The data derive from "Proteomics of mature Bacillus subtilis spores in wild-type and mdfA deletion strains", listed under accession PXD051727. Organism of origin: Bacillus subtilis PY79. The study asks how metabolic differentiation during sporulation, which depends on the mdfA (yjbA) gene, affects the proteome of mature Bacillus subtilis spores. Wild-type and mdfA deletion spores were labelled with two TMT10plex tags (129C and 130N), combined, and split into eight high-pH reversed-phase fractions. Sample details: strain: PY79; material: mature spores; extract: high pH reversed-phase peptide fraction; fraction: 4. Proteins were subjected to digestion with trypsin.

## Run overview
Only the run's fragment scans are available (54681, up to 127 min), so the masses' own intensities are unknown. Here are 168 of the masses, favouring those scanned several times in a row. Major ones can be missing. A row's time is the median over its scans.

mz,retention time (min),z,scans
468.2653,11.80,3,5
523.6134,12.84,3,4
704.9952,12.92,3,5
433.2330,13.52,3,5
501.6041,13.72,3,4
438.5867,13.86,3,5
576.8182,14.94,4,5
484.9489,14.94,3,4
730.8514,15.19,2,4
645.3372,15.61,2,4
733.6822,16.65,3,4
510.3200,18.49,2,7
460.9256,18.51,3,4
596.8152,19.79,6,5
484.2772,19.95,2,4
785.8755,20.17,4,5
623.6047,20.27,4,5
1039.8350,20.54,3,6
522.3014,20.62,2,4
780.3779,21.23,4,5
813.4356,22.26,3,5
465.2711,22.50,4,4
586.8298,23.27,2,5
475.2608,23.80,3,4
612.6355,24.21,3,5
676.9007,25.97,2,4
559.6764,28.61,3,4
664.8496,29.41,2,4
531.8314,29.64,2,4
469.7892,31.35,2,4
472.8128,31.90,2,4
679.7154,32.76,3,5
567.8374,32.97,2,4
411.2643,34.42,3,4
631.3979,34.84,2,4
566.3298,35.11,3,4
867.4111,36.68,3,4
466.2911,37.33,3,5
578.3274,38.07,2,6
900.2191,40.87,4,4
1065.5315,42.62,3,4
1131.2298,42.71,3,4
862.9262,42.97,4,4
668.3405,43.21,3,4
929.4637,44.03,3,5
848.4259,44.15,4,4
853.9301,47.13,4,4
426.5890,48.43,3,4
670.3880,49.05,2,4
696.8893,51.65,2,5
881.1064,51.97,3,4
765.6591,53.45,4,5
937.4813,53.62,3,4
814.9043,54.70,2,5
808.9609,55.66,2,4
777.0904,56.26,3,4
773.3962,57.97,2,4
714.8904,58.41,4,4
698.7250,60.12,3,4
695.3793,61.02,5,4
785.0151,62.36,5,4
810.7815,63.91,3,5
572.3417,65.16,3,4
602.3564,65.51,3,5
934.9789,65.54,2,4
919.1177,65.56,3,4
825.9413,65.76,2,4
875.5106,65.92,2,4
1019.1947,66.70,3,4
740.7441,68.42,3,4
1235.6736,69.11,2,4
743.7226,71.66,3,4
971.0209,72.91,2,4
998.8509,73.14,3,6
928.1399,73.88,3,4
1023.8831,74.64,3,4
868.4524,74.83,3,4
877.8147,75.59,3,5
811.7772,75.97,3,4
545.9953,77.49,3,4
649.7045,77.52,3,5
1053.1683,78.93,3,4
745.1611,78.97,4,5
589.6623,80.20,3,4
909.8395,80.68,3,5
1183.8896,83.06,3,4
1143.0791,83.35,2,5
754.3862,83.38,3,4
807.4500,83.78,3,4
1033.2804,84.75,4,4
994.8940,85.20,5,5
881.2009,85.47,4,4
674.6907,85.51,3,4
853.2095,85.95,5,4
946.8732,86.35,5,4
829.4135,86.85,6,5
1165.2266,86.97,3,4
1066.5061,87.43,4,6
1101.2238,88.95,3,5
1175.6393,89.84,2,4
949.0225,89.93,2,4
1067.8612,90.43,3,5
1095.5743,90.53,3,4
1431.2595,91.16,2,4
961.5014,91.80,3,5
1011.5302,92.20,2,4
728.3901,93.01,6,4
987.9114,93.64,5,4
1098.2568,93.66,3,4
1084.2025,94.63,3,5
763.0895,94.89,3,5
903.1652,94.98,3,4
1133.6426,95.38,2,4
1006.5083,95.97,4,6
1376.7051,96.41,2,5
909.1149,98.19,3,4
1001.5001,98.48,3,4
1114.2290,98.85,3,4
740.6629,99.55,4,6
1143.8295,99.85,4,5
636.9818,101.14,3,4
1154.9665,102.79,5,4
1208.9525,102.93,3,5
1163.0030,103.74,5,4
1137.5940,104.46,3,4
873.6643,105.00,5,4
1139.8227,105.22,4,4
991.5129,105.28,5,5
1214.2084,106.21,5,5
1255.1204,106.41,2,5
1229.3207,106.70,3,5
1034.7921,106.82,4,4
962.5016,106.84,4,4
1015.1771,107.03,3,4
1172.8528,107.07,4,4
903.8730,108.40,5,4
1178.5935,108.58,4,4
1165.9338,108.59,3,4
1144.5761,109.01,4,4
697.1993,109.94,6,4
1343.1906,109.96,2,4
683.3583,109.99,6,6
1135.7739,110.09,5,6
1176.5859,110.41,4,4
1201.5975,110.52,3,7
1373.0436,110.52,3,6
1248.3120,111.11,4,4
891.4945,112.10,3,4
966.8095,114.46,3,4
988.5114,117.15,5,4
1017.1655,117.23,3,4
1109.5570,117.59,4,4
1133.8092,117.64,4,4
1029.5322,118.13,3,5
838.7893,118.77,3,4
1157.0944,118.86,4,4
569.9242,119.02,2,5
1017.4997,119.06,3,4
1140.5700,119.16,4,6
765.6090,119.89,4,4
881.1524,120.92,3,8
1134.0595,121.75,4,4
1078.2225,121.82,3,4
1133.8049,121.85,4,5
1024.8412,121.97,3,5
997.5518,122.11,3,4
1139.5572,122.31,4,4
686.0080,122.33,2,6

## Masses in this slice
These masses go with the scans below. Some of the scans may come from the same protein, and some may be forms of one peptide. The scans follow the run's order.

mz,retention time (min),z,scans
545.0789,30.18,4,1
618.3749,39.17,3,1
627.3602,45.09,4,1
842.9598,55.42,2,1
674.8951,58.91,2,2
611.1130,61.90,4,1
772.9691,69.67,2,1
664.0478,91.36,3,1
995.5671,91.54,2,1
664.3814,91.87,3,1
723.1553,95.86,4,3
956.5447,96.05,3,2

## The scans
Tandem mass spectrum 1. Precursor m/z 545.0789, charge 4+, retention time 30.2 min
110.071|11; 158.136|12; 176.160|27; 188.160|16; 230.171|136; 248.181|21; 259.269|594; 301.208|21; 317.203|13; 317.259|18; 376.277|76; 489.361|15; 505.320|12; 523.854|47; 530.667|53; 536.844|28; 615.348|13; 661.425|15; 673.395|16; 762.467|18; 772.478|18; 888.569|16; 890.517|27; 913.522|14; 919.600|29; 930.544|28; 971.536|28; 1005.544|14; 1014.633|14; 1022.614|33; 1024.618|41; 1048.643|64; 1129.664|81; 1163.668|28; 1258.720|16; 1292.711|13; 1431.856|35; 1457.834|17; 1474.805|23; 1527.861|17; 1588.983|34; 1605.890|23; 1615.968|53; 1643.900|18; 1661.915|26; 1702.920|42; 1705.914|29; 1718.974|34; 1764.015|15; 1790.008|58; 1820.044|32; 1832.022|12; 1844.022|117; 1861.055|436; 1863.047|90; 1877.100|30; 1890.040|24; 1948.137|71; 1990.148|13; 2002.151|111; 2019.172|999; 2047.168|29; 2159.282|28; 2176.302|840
Annotation:
ion	m/z
tag ion	230.171
b1	301.208
y1	376.277
y2	505.320
y4	919.600
y10-NH3 2+	930.544
b5	1014.633
y5	1048.643
b6	1129.664
y6	1163.668
y7	1292.711
y9	1764.015
y10	1877.100
Best match: (+229.16)-ALNK(+229.16)EDEGK(+229.16)EK(+229.16)
Posterior probability: 90%
Alternatives: none
From: Fe(3+)-citrate-binding protein YfmC (yfmC, O34348)

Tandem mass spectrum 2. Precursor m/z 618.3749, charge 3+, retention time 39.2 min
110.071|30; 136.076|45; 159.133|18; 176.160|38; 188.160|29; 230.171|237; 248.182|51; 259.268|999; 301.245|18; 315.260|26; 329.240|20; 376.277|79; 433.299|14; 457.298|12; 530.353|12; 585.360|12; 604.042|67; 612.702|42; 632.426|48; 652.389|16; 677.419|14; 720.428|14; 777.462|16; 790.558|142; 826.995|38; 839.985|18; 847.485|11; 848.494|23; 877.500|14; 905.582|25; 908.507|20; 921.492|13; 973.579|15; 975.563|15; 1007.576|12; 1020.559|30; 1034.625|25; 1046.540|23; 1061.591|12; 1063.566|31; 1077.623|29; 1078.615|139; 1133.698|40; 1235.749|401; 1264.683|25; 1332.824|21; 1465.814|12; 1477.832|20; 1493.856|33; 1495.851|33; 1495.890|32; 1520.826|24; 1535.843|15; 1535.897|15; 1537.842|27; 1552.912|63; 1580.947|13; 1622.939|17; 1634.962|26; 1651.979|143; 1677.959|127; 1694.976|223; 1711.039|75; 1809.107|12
Annotation:
ion	m/z
tag ion	230.171
y1	376.277
b8	1264.683
y10	1535.897
Best match: (+229.16)-SSETSAK(+229.16)DVLK(+229.16) with an M+1 precursor
Posterior probability: 30%
Alternatives: (+229.16)-SFQTQLEK(+229.16)GK(+229.16) (10%)
From: Fe(3+)-citrate-binding protein YfmC (yfmC, O34348), if the peptide is right

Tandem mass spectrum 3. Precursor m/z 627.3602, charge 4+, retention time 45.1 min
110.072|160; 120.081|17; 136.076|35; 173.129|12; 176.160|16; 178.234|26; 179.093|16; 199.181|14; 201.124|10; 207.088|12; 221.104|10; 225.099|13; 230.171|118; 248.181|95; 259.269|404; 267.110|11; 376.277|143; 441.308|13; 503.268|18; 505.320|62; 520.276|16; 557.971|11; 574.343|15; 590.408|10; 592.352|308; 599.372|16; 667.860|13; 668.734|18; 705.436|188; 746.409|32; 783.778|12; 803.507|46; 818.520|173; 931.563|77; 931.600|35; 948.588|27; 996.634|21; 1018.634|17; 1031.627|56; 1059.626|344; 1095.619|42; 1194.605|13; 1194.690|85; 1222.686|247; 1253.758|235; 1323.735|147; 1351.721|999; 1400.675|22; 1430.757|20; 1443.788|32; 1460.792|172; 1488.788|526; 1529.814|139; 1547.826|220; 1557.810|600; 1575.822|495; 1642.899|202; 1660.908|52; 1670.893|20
Annotation:
ion	m/z
immonium H	110.072
immonium Y	136.076
internal-SI-CO	173.129
internal-SI	201.124
internal-HS-H2O	207.088
internal-HS	225.099
tag ion	230.171
internal-EH	267.110
y1	376.277
y2	505.320
y3-H2O	574.343
y3	592.352
b7-NH3 2+	667.860
y4	705.436
b3	803.507
y5	818.520
b4	931.563
y6	931.600
y7	1018.634
a5	1031.627
b5	1059.626
a6	1194.690
b6	1222.686
a7	1323.735
b7	1351.721
a8	1460.792
b8	1488.788
a9	1547.826
b9-H2O	1557.810
b9	1575.822
b10-H2O	1670.893
Best match: (+229.16)-K(+229.16)SEQQYEHSILISEK(+229.16)
Posterior probability: 99%
Alternatives: none
From: Immunity protein YwqK (ywqK, P96723)

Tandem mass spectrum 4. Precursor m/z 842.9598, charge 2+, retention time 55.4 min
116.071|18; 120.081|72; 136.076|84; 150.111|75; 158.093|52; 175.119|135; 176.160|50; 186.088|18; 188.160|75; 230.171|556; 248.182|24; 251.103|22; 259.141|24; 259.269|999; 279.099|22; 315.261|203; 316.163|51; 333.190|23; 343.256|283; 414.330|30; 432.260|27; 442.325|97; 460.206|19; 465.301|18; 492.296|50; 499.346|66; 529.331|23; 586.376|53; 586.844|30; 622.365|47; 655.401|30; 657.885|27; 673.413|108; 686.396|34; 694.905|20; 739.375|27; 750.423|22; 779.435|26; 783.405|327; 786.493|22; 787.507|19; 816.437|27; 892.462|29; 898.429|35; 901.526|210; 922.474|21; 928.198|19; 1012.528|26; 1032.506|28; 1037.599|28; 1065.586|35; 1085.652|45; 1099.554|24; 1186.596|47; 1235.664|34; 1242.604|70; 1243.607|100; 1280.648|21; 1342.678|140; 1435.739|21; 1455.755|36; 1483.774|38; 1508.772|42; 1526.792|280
Annotation:
ion	m/z
immonium Y	136.076
y1-NH3	158.093
y1	175.119
tag ion	230.171
y2-NH3	259.141
a1	315.261
y3-NH3	316.163
y3	333.190
b1	343.256
a2	414.330
y4	432.260
b2	442.325
b3	499.346
b4	586.376
b5-H2O	655.401
b5	673.413
y7	783.405
b6	786.493
y8	898.429
b7	901.526
y12	1242.604
y12 isotope	1243.607
Best match: (+229.16)-LVGSSIDYTSVGTR with an M+1 precursor
Posterior probability: 99%
Alternatives: none
From: Fe(3+)-citrate-binding protein YfmC (yfmC, O34348)

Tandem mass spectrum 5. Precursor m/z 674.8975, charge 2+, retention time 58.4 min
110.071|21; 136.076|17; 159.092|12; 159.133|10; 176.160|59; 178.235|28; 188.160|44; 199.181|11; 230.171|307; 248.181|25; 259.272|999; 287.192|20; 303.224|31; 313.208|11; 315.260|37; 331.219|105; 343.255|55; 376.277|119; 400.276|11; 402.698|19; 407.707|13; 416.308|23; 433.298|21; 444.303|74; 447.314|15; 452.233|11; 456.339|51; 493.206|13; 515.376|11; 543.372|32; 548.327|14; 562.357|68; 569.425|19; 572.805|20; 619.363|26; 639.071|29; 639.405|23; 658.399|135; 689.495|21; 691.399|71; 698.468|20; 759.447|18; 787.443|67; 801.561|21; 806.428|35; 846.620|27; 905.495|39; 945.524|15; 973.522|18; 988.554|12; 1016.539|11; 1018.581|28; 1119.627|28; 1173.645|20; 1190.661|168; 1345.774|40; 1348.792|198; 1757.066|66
Annotation:
ion	m/z
immonium W	159.092
tag ion	230.171
a1	303.224
b1	331.219
y1	376.277
a2	416.308
b2	444.303
a3	515.376
b3	543.372
y2	562.357
b4	658.399
y3	691.399
a5	759.447
b5	787.443
y4	806.428
y5	905.495
a6	945.524
b6	973.522
y6	1018.581
p	1348.792
Best match: (+229.16)-TIVDEWK(+229.16)
Posterior probability: 99%
Alternatives: none
From: Fe(3+)-citrate-binding protein YfmC (yfmC, O34348)

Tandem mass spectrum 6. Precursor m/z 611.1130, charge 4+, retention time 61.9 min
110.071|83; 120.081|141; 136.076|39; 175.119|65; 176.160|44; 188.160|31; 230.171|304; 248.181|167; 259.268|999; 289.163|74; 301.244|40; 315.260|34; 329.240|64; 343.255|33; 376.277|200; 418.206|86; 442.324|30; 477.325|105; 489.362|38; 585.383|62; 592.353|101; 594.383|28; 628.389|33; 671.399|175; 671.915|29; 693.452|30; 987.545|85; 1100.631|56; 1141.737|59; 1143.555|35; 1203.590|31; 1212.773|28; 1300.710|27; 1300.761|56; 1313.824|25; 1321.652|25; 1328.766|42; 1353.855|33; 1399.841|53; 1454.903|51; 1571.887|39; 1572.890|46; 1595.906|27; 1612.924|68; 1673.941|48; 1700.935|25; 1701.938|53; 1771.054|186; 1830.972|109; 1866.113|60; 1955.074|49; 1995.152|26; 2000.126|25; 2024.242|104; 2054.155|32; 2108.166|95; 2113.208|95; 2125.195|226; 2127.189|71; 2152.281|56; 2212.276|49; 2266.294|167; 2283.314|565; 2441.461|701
Annotation:
ion	m/z
y1	175.119
tag ion	230.171
y2	289.163
a1	301.244
b1	329.240
y3	418.206
b2	442.324
b4	671.399
y6	987.545
y7	1100.631
b6	1141.737
b7	1212.773
y9	1300.710
b9	1454.903
y11	1771.054
y13	2000.126
b12	2024.242
y14	2113.208
Best match: (+229.16)-VINDLK(+229.16)AELPK(+229.16)DENR
Posterior probability: 99%
Alternatives: none
From: Fe(3+)-citrate-binding protein YfmC (yfmC, O34348)

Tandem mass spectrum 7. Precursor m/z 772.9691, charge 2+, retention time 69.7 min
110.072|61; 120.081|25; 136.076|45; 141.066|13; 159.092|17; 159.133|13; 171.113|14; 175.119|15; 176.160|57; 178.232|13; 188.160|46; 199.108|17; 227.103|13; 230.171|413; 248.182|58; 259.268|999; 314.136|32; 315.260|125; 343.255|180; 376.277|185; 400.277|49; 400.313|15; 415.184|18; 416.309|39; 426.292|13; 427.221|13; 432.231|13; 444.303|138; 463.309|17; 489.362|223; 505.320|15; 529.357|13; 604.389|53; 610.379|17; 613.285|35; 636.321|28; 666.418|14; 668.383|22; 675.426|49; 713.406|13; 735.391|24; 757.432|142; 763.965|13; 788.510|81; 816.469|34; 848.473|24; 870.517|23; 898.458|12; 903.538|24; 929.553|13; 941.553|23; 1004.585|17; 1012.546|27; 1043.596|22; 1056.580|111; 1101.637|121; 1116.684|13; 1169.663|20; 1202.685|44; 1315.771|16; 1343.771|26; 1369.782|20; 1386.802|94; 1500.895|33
Annotation:
ion	m/z
tag ion	230.171
internal-PTD	314.136
a1	315.260
b1	343.255
y1	376.277
internal-TPTD	415.184
a2	416.309
b2-H2O	426.292
internal-PTDL	427.221
b2	444.303
y2	489.362
y3	604.389
internal-PTDLAD	613.285
y4	675.426
b5	757.432
p-H2O 2+	763.965
y5	788.510
b6	870.517
y6	903.538
b7	941.553
y7	1004.585
b8	1056.580
y8	1101.637
b9	1169.663
y9	1202.685
Best match: (+229.16)-LTPTDLADIK(+229.16)
Posterior probability: 99%
Alternatives: none
From: DNA-3-methyladenine glycosylase (alkA, P37878)

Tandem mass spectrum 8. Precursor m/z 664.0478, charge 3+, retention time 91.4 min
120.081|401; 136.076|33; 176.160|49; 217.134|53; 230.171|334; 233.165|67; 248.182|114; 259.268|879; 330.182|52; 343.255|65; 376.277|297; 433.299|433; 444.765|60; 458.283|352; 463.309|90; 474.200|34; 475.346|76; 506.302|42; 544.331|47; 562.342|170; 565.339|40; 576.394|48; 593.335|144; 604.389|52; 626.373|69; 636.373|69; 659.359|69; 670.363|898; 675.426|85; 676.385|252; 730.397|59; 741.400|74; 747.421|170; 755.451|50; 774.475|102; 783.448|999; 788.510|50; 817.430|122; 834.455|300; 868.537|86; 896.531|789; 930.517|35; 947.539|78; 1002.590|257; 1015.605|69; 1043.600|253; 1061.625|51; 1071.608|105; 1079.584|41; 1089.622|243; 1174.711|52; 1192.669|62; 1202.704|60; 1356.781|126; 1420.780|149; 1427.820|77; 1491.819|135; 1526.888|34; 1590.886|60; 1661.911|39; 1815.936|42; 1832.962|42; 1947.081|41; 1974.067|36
Annotation:
ion	m/z
immonium F	120.081
tag ion	230.171
y4-NH3 2+	330.182
b1	343.255
y1	376.277
y2	433.299
b2	458.283
y3-H2O	544.331
y3	562.342
y4-NH3	659.359
b4	670.363
y4	676.385
y5-NH3	730.397
y5	747.421
a5	755.451
b5	783.448
y6-NH3	817.430
y6	834.455
a6	868.537
b6	896.531
y7-NH3	930.517
y7	947.539
a7	1015.605
b7	1043.600
Best match: (+229.16)-IDPDILFISANEGK(+229.16)
Posterior probability: 99%
Alternatives: none
From: Fe(3+)-citrate-binding protein YfmC (yfmC, O34348)

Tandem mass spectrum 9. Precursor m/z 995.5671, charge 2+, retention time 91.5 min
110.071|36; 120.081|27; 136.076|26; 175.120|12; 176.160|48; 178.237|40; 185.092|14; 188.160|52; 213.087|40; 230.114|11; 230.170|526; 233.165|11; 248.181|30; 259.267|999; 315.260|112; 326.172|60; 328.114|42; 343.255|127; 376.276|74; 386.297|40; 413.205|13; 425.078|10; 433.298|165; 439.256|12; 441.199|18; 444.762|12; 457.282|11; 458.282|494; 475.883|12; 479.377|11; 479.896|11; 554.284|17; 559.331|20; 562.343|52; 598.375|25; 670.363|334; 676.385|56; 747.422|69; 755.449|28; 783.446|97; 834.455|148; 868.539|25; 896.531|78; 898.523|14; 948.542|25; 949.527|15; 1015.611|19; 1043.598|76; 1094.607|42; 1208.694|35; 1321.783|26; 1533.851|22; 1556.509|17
Same neutral mass as scan 8, in a different charge state and at about the same time. Shared peaks include scan 8's b6, b7, y1, y2, y3, y4, y5 and y6.
Annotation:
ion	m/z
immonium F	120.081
internal-DP-CO	185.092
internal-DP	213.087
tag ion	230.170
a1	315.260
internal-PDI	326.172
internal-DPD	328.114
b1	343.255
y1	376.276
y2	433.298
internal-PDIL	439.256
internal-DPDI	441.199
b2	458.282
y3	562.343
b4	670.363
y4	676.385
y5	747.422
a5	755.449
b5	783.446
y6	834.455
a6	868.539
b6	896.531
a7	1015.611
b7	1043.598
y8	1094.607
Best match: (+229.16)-IDPDILFISANEGK(+229.16)
Posterior probability: 99%
Alternatives: none
From: Fe(3+)-citrate-binding protein YfmC (yfmC, O34348)

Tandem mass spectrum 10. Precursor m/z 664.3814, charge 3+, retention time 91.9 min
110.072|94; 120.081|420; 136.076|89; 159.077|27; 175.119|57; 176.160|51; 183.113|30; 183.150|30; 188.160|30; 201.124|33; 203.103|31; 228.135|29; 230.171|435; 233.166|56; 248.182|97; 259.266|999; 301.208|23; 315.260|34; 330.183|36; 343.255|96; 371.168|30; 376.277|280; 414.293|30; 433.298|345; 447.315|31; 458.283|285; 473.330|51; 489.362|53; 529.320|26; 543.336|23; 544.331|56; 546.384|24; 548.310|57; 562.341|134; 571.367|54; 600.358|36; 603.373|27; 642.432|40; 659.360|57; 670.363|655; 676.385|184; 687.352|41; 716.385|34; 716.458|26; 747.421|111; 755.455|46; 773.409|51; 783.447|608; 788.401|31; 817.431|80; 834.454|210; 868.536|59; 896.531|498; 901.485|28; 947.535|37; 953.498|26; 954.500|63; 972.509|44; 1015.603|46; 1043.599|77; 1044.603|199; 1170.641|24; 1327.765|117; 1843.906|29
Annotation:
ion	m/z
immonium F	120.081
internal-SA	159.077
internal-IS-H2O	183.113
internal-IS	201.124
tag ion	230.171
a1	315.260
y4-NH3 2+	330.183
b1	343.255
y1	376.277
y2	433.298
b2	458.283
y3-H2O	544.331
y3	562.341
y4-NH3	659.360
b4	670.363
y4	676.385
y5	747.421
a5	755.455
b5	783.447
y6-NH3	817.431
y6	834.454
a6	868.536
b6	896.531
y7	947.535
a7	1015.603
b7	1043.599
b7 isotope	1044.603
Best match: (+229.16)-IDPDILFISANEGK(+229.16) with an M+1 precursor
Posterior probability: 99%
Alternatives: none
From: Fe(3+)-citrate-binding protein YfmC (yfmC, O34348)

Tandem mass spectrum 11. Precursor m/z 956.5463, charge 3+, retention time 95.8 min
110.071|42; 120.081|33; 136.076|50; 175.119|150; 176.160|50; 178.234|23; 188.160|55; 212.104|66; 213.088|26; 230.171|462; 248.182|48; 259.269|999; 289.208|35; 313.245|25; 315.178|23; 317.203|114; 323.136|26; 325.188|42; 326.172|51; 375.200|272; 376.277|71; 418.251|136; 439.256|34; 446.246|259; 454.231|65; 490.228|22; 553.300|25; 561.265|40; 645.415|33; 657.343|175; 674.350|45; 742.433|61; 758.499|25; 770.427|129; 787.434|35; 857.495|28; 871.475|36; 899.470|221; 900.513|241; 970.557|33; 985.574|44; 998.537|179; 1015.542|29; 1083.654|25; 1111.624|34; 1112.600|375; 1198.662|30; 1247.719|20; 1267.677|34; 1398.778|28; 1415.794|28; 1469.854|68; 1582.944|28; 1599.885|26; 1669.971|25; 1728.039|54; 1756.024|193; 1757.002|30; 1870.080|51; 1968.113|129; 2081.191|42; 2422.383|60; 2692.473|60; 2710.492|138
Annotation:
ion	m/z
y1	175.119
internal-PN	212.104
internal-PD	213.088
tag ion	230.171
a1	289.208
b1	317.203
internal-PNL	325.188
internal-PDL	326.172
y3	375.200
a2	418.251
internal-PDLI	439.256
b2	446.246
internal-EPNL	454.231
y4	490.228
internal-PNLEV	553.300
y5	561.265
internal-SSLK(+229.16)	645.415
b4	657.343
y6	674.350
a5	742.433
b5	770.427
y7	787.434
a6	871.475
b6	899.470
y8	900.513
b7	998.537
y9	1015.542
b8	1111.624
y10	1112.600
b9	1198.662
b10-H2O	1267.677
b11	1398.778
y11	1469.854
y12	1582.944
y13	1669.971
a12	1728.039
b12	1756.024
y14	1757.002
y15	1870.080
b14	1968.113
b15	2081.191
y20	2422.383
Best match: (+229.16)-SEPNLEVISSLK(+229.16)PDLIIADAER
Posterior probability: 99%
Alternatives: none
From: Fe(3+)-citrate-binding protein YfmC (yfmC, O34348)

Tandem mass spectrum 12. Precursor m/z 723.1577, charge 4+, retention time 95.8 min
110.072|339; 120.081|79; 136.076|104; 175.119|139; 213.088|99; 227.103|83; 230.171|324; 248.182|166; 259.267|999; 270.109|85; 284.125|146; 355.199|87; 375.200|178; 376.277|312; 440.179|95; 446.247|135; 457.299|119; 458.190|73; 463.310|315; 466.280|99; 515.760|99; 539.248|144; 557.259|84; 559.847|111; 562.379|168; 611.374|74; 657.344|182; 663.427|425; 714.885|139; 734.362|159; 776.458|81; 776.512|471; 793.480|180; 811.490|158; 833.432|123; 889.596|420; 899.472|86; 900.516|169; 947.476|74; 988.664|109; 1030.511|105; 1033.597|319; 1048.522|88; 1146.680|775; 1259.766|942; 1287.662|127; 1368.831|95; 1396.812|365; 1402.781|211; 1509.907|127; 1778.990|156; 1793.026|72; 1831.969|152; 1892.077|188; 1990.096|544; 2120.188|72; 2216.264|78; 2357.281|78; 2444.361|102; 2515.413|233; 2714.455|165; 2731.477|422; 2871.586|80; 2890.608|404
Annotation:
ion	m/z
y1	175.119
tag ion	230.171
y3	375.200
b2	446.247
b4	657.344
b6	899.472
y8	900.516
y14	1778.990
y15	1892.077
b14	1990.096
y17	2120.188
b16	2216.264
y20	2444.361
b19	2515.413
Best match: (+229.16)-SEPNLEVISSLK(+229.16)PDLIIADAER, carrying a sodium ion in place of a proton (+21.982 Da) at an undetermined site
Posterior probability: 40%
Alternatives: none
From: Fe(3+)-citrate-binding protein YfmC (yfmC, O34348), if the peptide is right

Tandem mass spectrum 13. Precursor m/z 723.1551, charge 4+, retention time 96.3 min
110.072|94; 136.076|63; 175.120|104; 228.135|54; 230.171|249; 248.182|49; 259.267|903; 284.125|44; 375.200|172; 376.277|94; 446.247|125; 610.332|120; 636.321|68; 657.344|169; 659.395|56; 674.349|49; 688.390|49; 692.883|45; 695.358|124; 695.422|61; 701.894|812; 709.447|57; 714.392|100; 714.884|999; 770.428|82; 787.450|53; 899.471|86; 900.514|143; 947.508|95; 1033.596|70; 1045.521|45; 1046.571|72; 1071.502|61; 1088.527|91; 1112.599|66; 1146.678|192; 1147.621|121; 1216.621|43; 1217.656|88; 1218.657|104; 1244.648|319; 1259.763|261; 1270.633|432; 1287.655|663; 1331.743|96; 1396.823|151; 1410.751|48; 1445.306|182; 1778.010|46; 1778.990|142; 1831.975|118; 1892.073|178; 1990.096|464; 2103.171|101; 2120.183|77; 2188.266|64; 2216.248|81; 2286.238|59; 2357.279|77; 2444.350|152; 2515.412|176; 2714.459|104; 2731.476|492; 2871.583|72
Annotation: -
Best match: none found

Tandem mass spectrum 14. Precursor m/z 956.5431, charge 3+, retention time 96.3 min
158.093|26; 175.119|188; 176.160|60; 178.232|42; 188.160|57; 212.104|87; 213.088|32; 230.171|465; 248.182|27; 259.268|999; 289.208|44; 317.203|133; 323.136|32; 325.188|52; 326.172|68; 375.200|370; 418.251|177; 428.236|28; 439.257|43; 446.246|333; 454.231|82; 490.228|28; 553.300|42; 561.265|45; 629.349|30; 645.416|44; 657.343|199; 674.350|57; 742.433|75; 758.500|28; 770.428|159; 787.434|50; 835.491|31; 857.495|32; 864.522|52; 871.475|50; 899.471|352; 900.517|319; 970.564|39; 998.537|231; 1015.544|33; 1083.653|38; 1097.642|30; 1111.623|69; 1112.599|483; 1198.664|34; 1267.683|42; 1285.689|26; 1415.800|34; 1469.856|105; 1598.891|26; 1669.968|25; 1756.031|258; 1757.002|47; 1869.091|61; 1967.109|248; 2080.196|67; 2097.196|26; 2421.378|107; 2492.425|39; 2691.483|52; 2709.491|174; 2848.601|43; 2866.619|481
Same precursor as scan 11. The peaks in common include scan 11's y6, y7, y8, y9, y10, y11, y13 and y14.
Annotation:
ion	m/z
y1-NH3	158.093
y1	175.119
internal-PN	212.104
internal-PD	213.088
tag ion	230.171
a1	289.208
b1	317.203
internal-PNL	325.188
internal-PDL	326.172
y3	375.200
a2	418.251
b2-H2O	428.236
internal-PDLI	439.257
b2	446.246
internal-EPNL	454.231
y4	490.228
internal-PNLEV	553.300
y5	561.265
a4	629.349
internal-SSLK(+229.16)	645.416
b4	657.343
y6	674.350
a5	742.433
b5	770.428
y7	787.434
y13 2+	835.491
a6	871.475
b6	899.471
y8	900.517
b7	998.537
y9	1015.544
b16 2+	1097.642
b8	1111.623
y10	1112.599
b9	1198.664
b10-H2O	1267.683
b10	1285.689
y11	1469.856
y13	1669.968
b12	1756.031
y14	1757.002
y17-H2O	2080.196
Best match: (+229.16)-SEPNLEVISSLK(+229.16)PDLIIADAER
Posterior probability: 99%
Alternatives: none
From: Fe(3+)-citrate-binding protein YfmC (yfmC, O34348)

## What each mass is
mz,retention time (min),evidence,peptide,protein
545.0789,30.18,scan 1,(+229.16)-ALNK(+229.16)EDEGK(+229.16)EK(+229.16),yfmC
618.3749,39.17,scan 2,(+229.16)-SSETSAK(+229.16)DVLK(+229.16) with an M+1 precursor (only a guess),"yfmC, if the peptide is right"
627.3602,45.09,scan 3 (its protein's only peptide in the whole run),(+229.16)-K(+229.16)SEQQYEHSILISEK(+229.16),ywqK (rests on one peptide)
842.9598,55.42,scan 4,(+229.16)-LVGSSIDYTSVGTR with an M+1 precursor,yfmC
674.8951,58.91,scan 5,(+229.16)-TIVDEWK(+229.16),yfmC
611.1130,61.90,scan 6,(+229.16)-VINDLK(+229.16)AELPK(+229.16)DENR,yfmC
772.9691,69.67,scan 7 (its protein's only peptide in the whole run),(+229.16)-LTPTDLADIK(+229.16),alkA (rests on one peptide)
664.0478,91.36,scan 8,(+229.16)-IDPDILFISANEGK(+229.16),yfmC
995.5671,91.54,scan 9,(+229.16)-IDPDILFISANEGK(+229.16),yfmC
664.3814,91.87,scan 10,(+229.16)-IDPDILFISANEGK(+229.16) with an M+1 precursor,yfmC
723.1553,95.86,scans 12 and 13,(+229.16)-SEPNLEVISSLK(+229.16)PDLIIADAER + a sodium ion in place of a proton (+21.982 Da) (site open) (only a guess),"yfmC, if the peptide is right"
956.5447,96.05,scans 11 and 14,(+229.16)-SEPNLEVISSLK(+229.16)PDLIIADAER,yfmC

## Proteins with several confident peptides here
- Scans 1, 4, 5, 6, 8, 9, 10, 11 and 14: 6 peptides of Fe(3+)-citrate-binding protein YfmC (yfmC, O34348). These scans cover residues 94-129, 166-176, 183-197 and 248-268 of its 315 residues. Scans 2 and 12 may belong here too.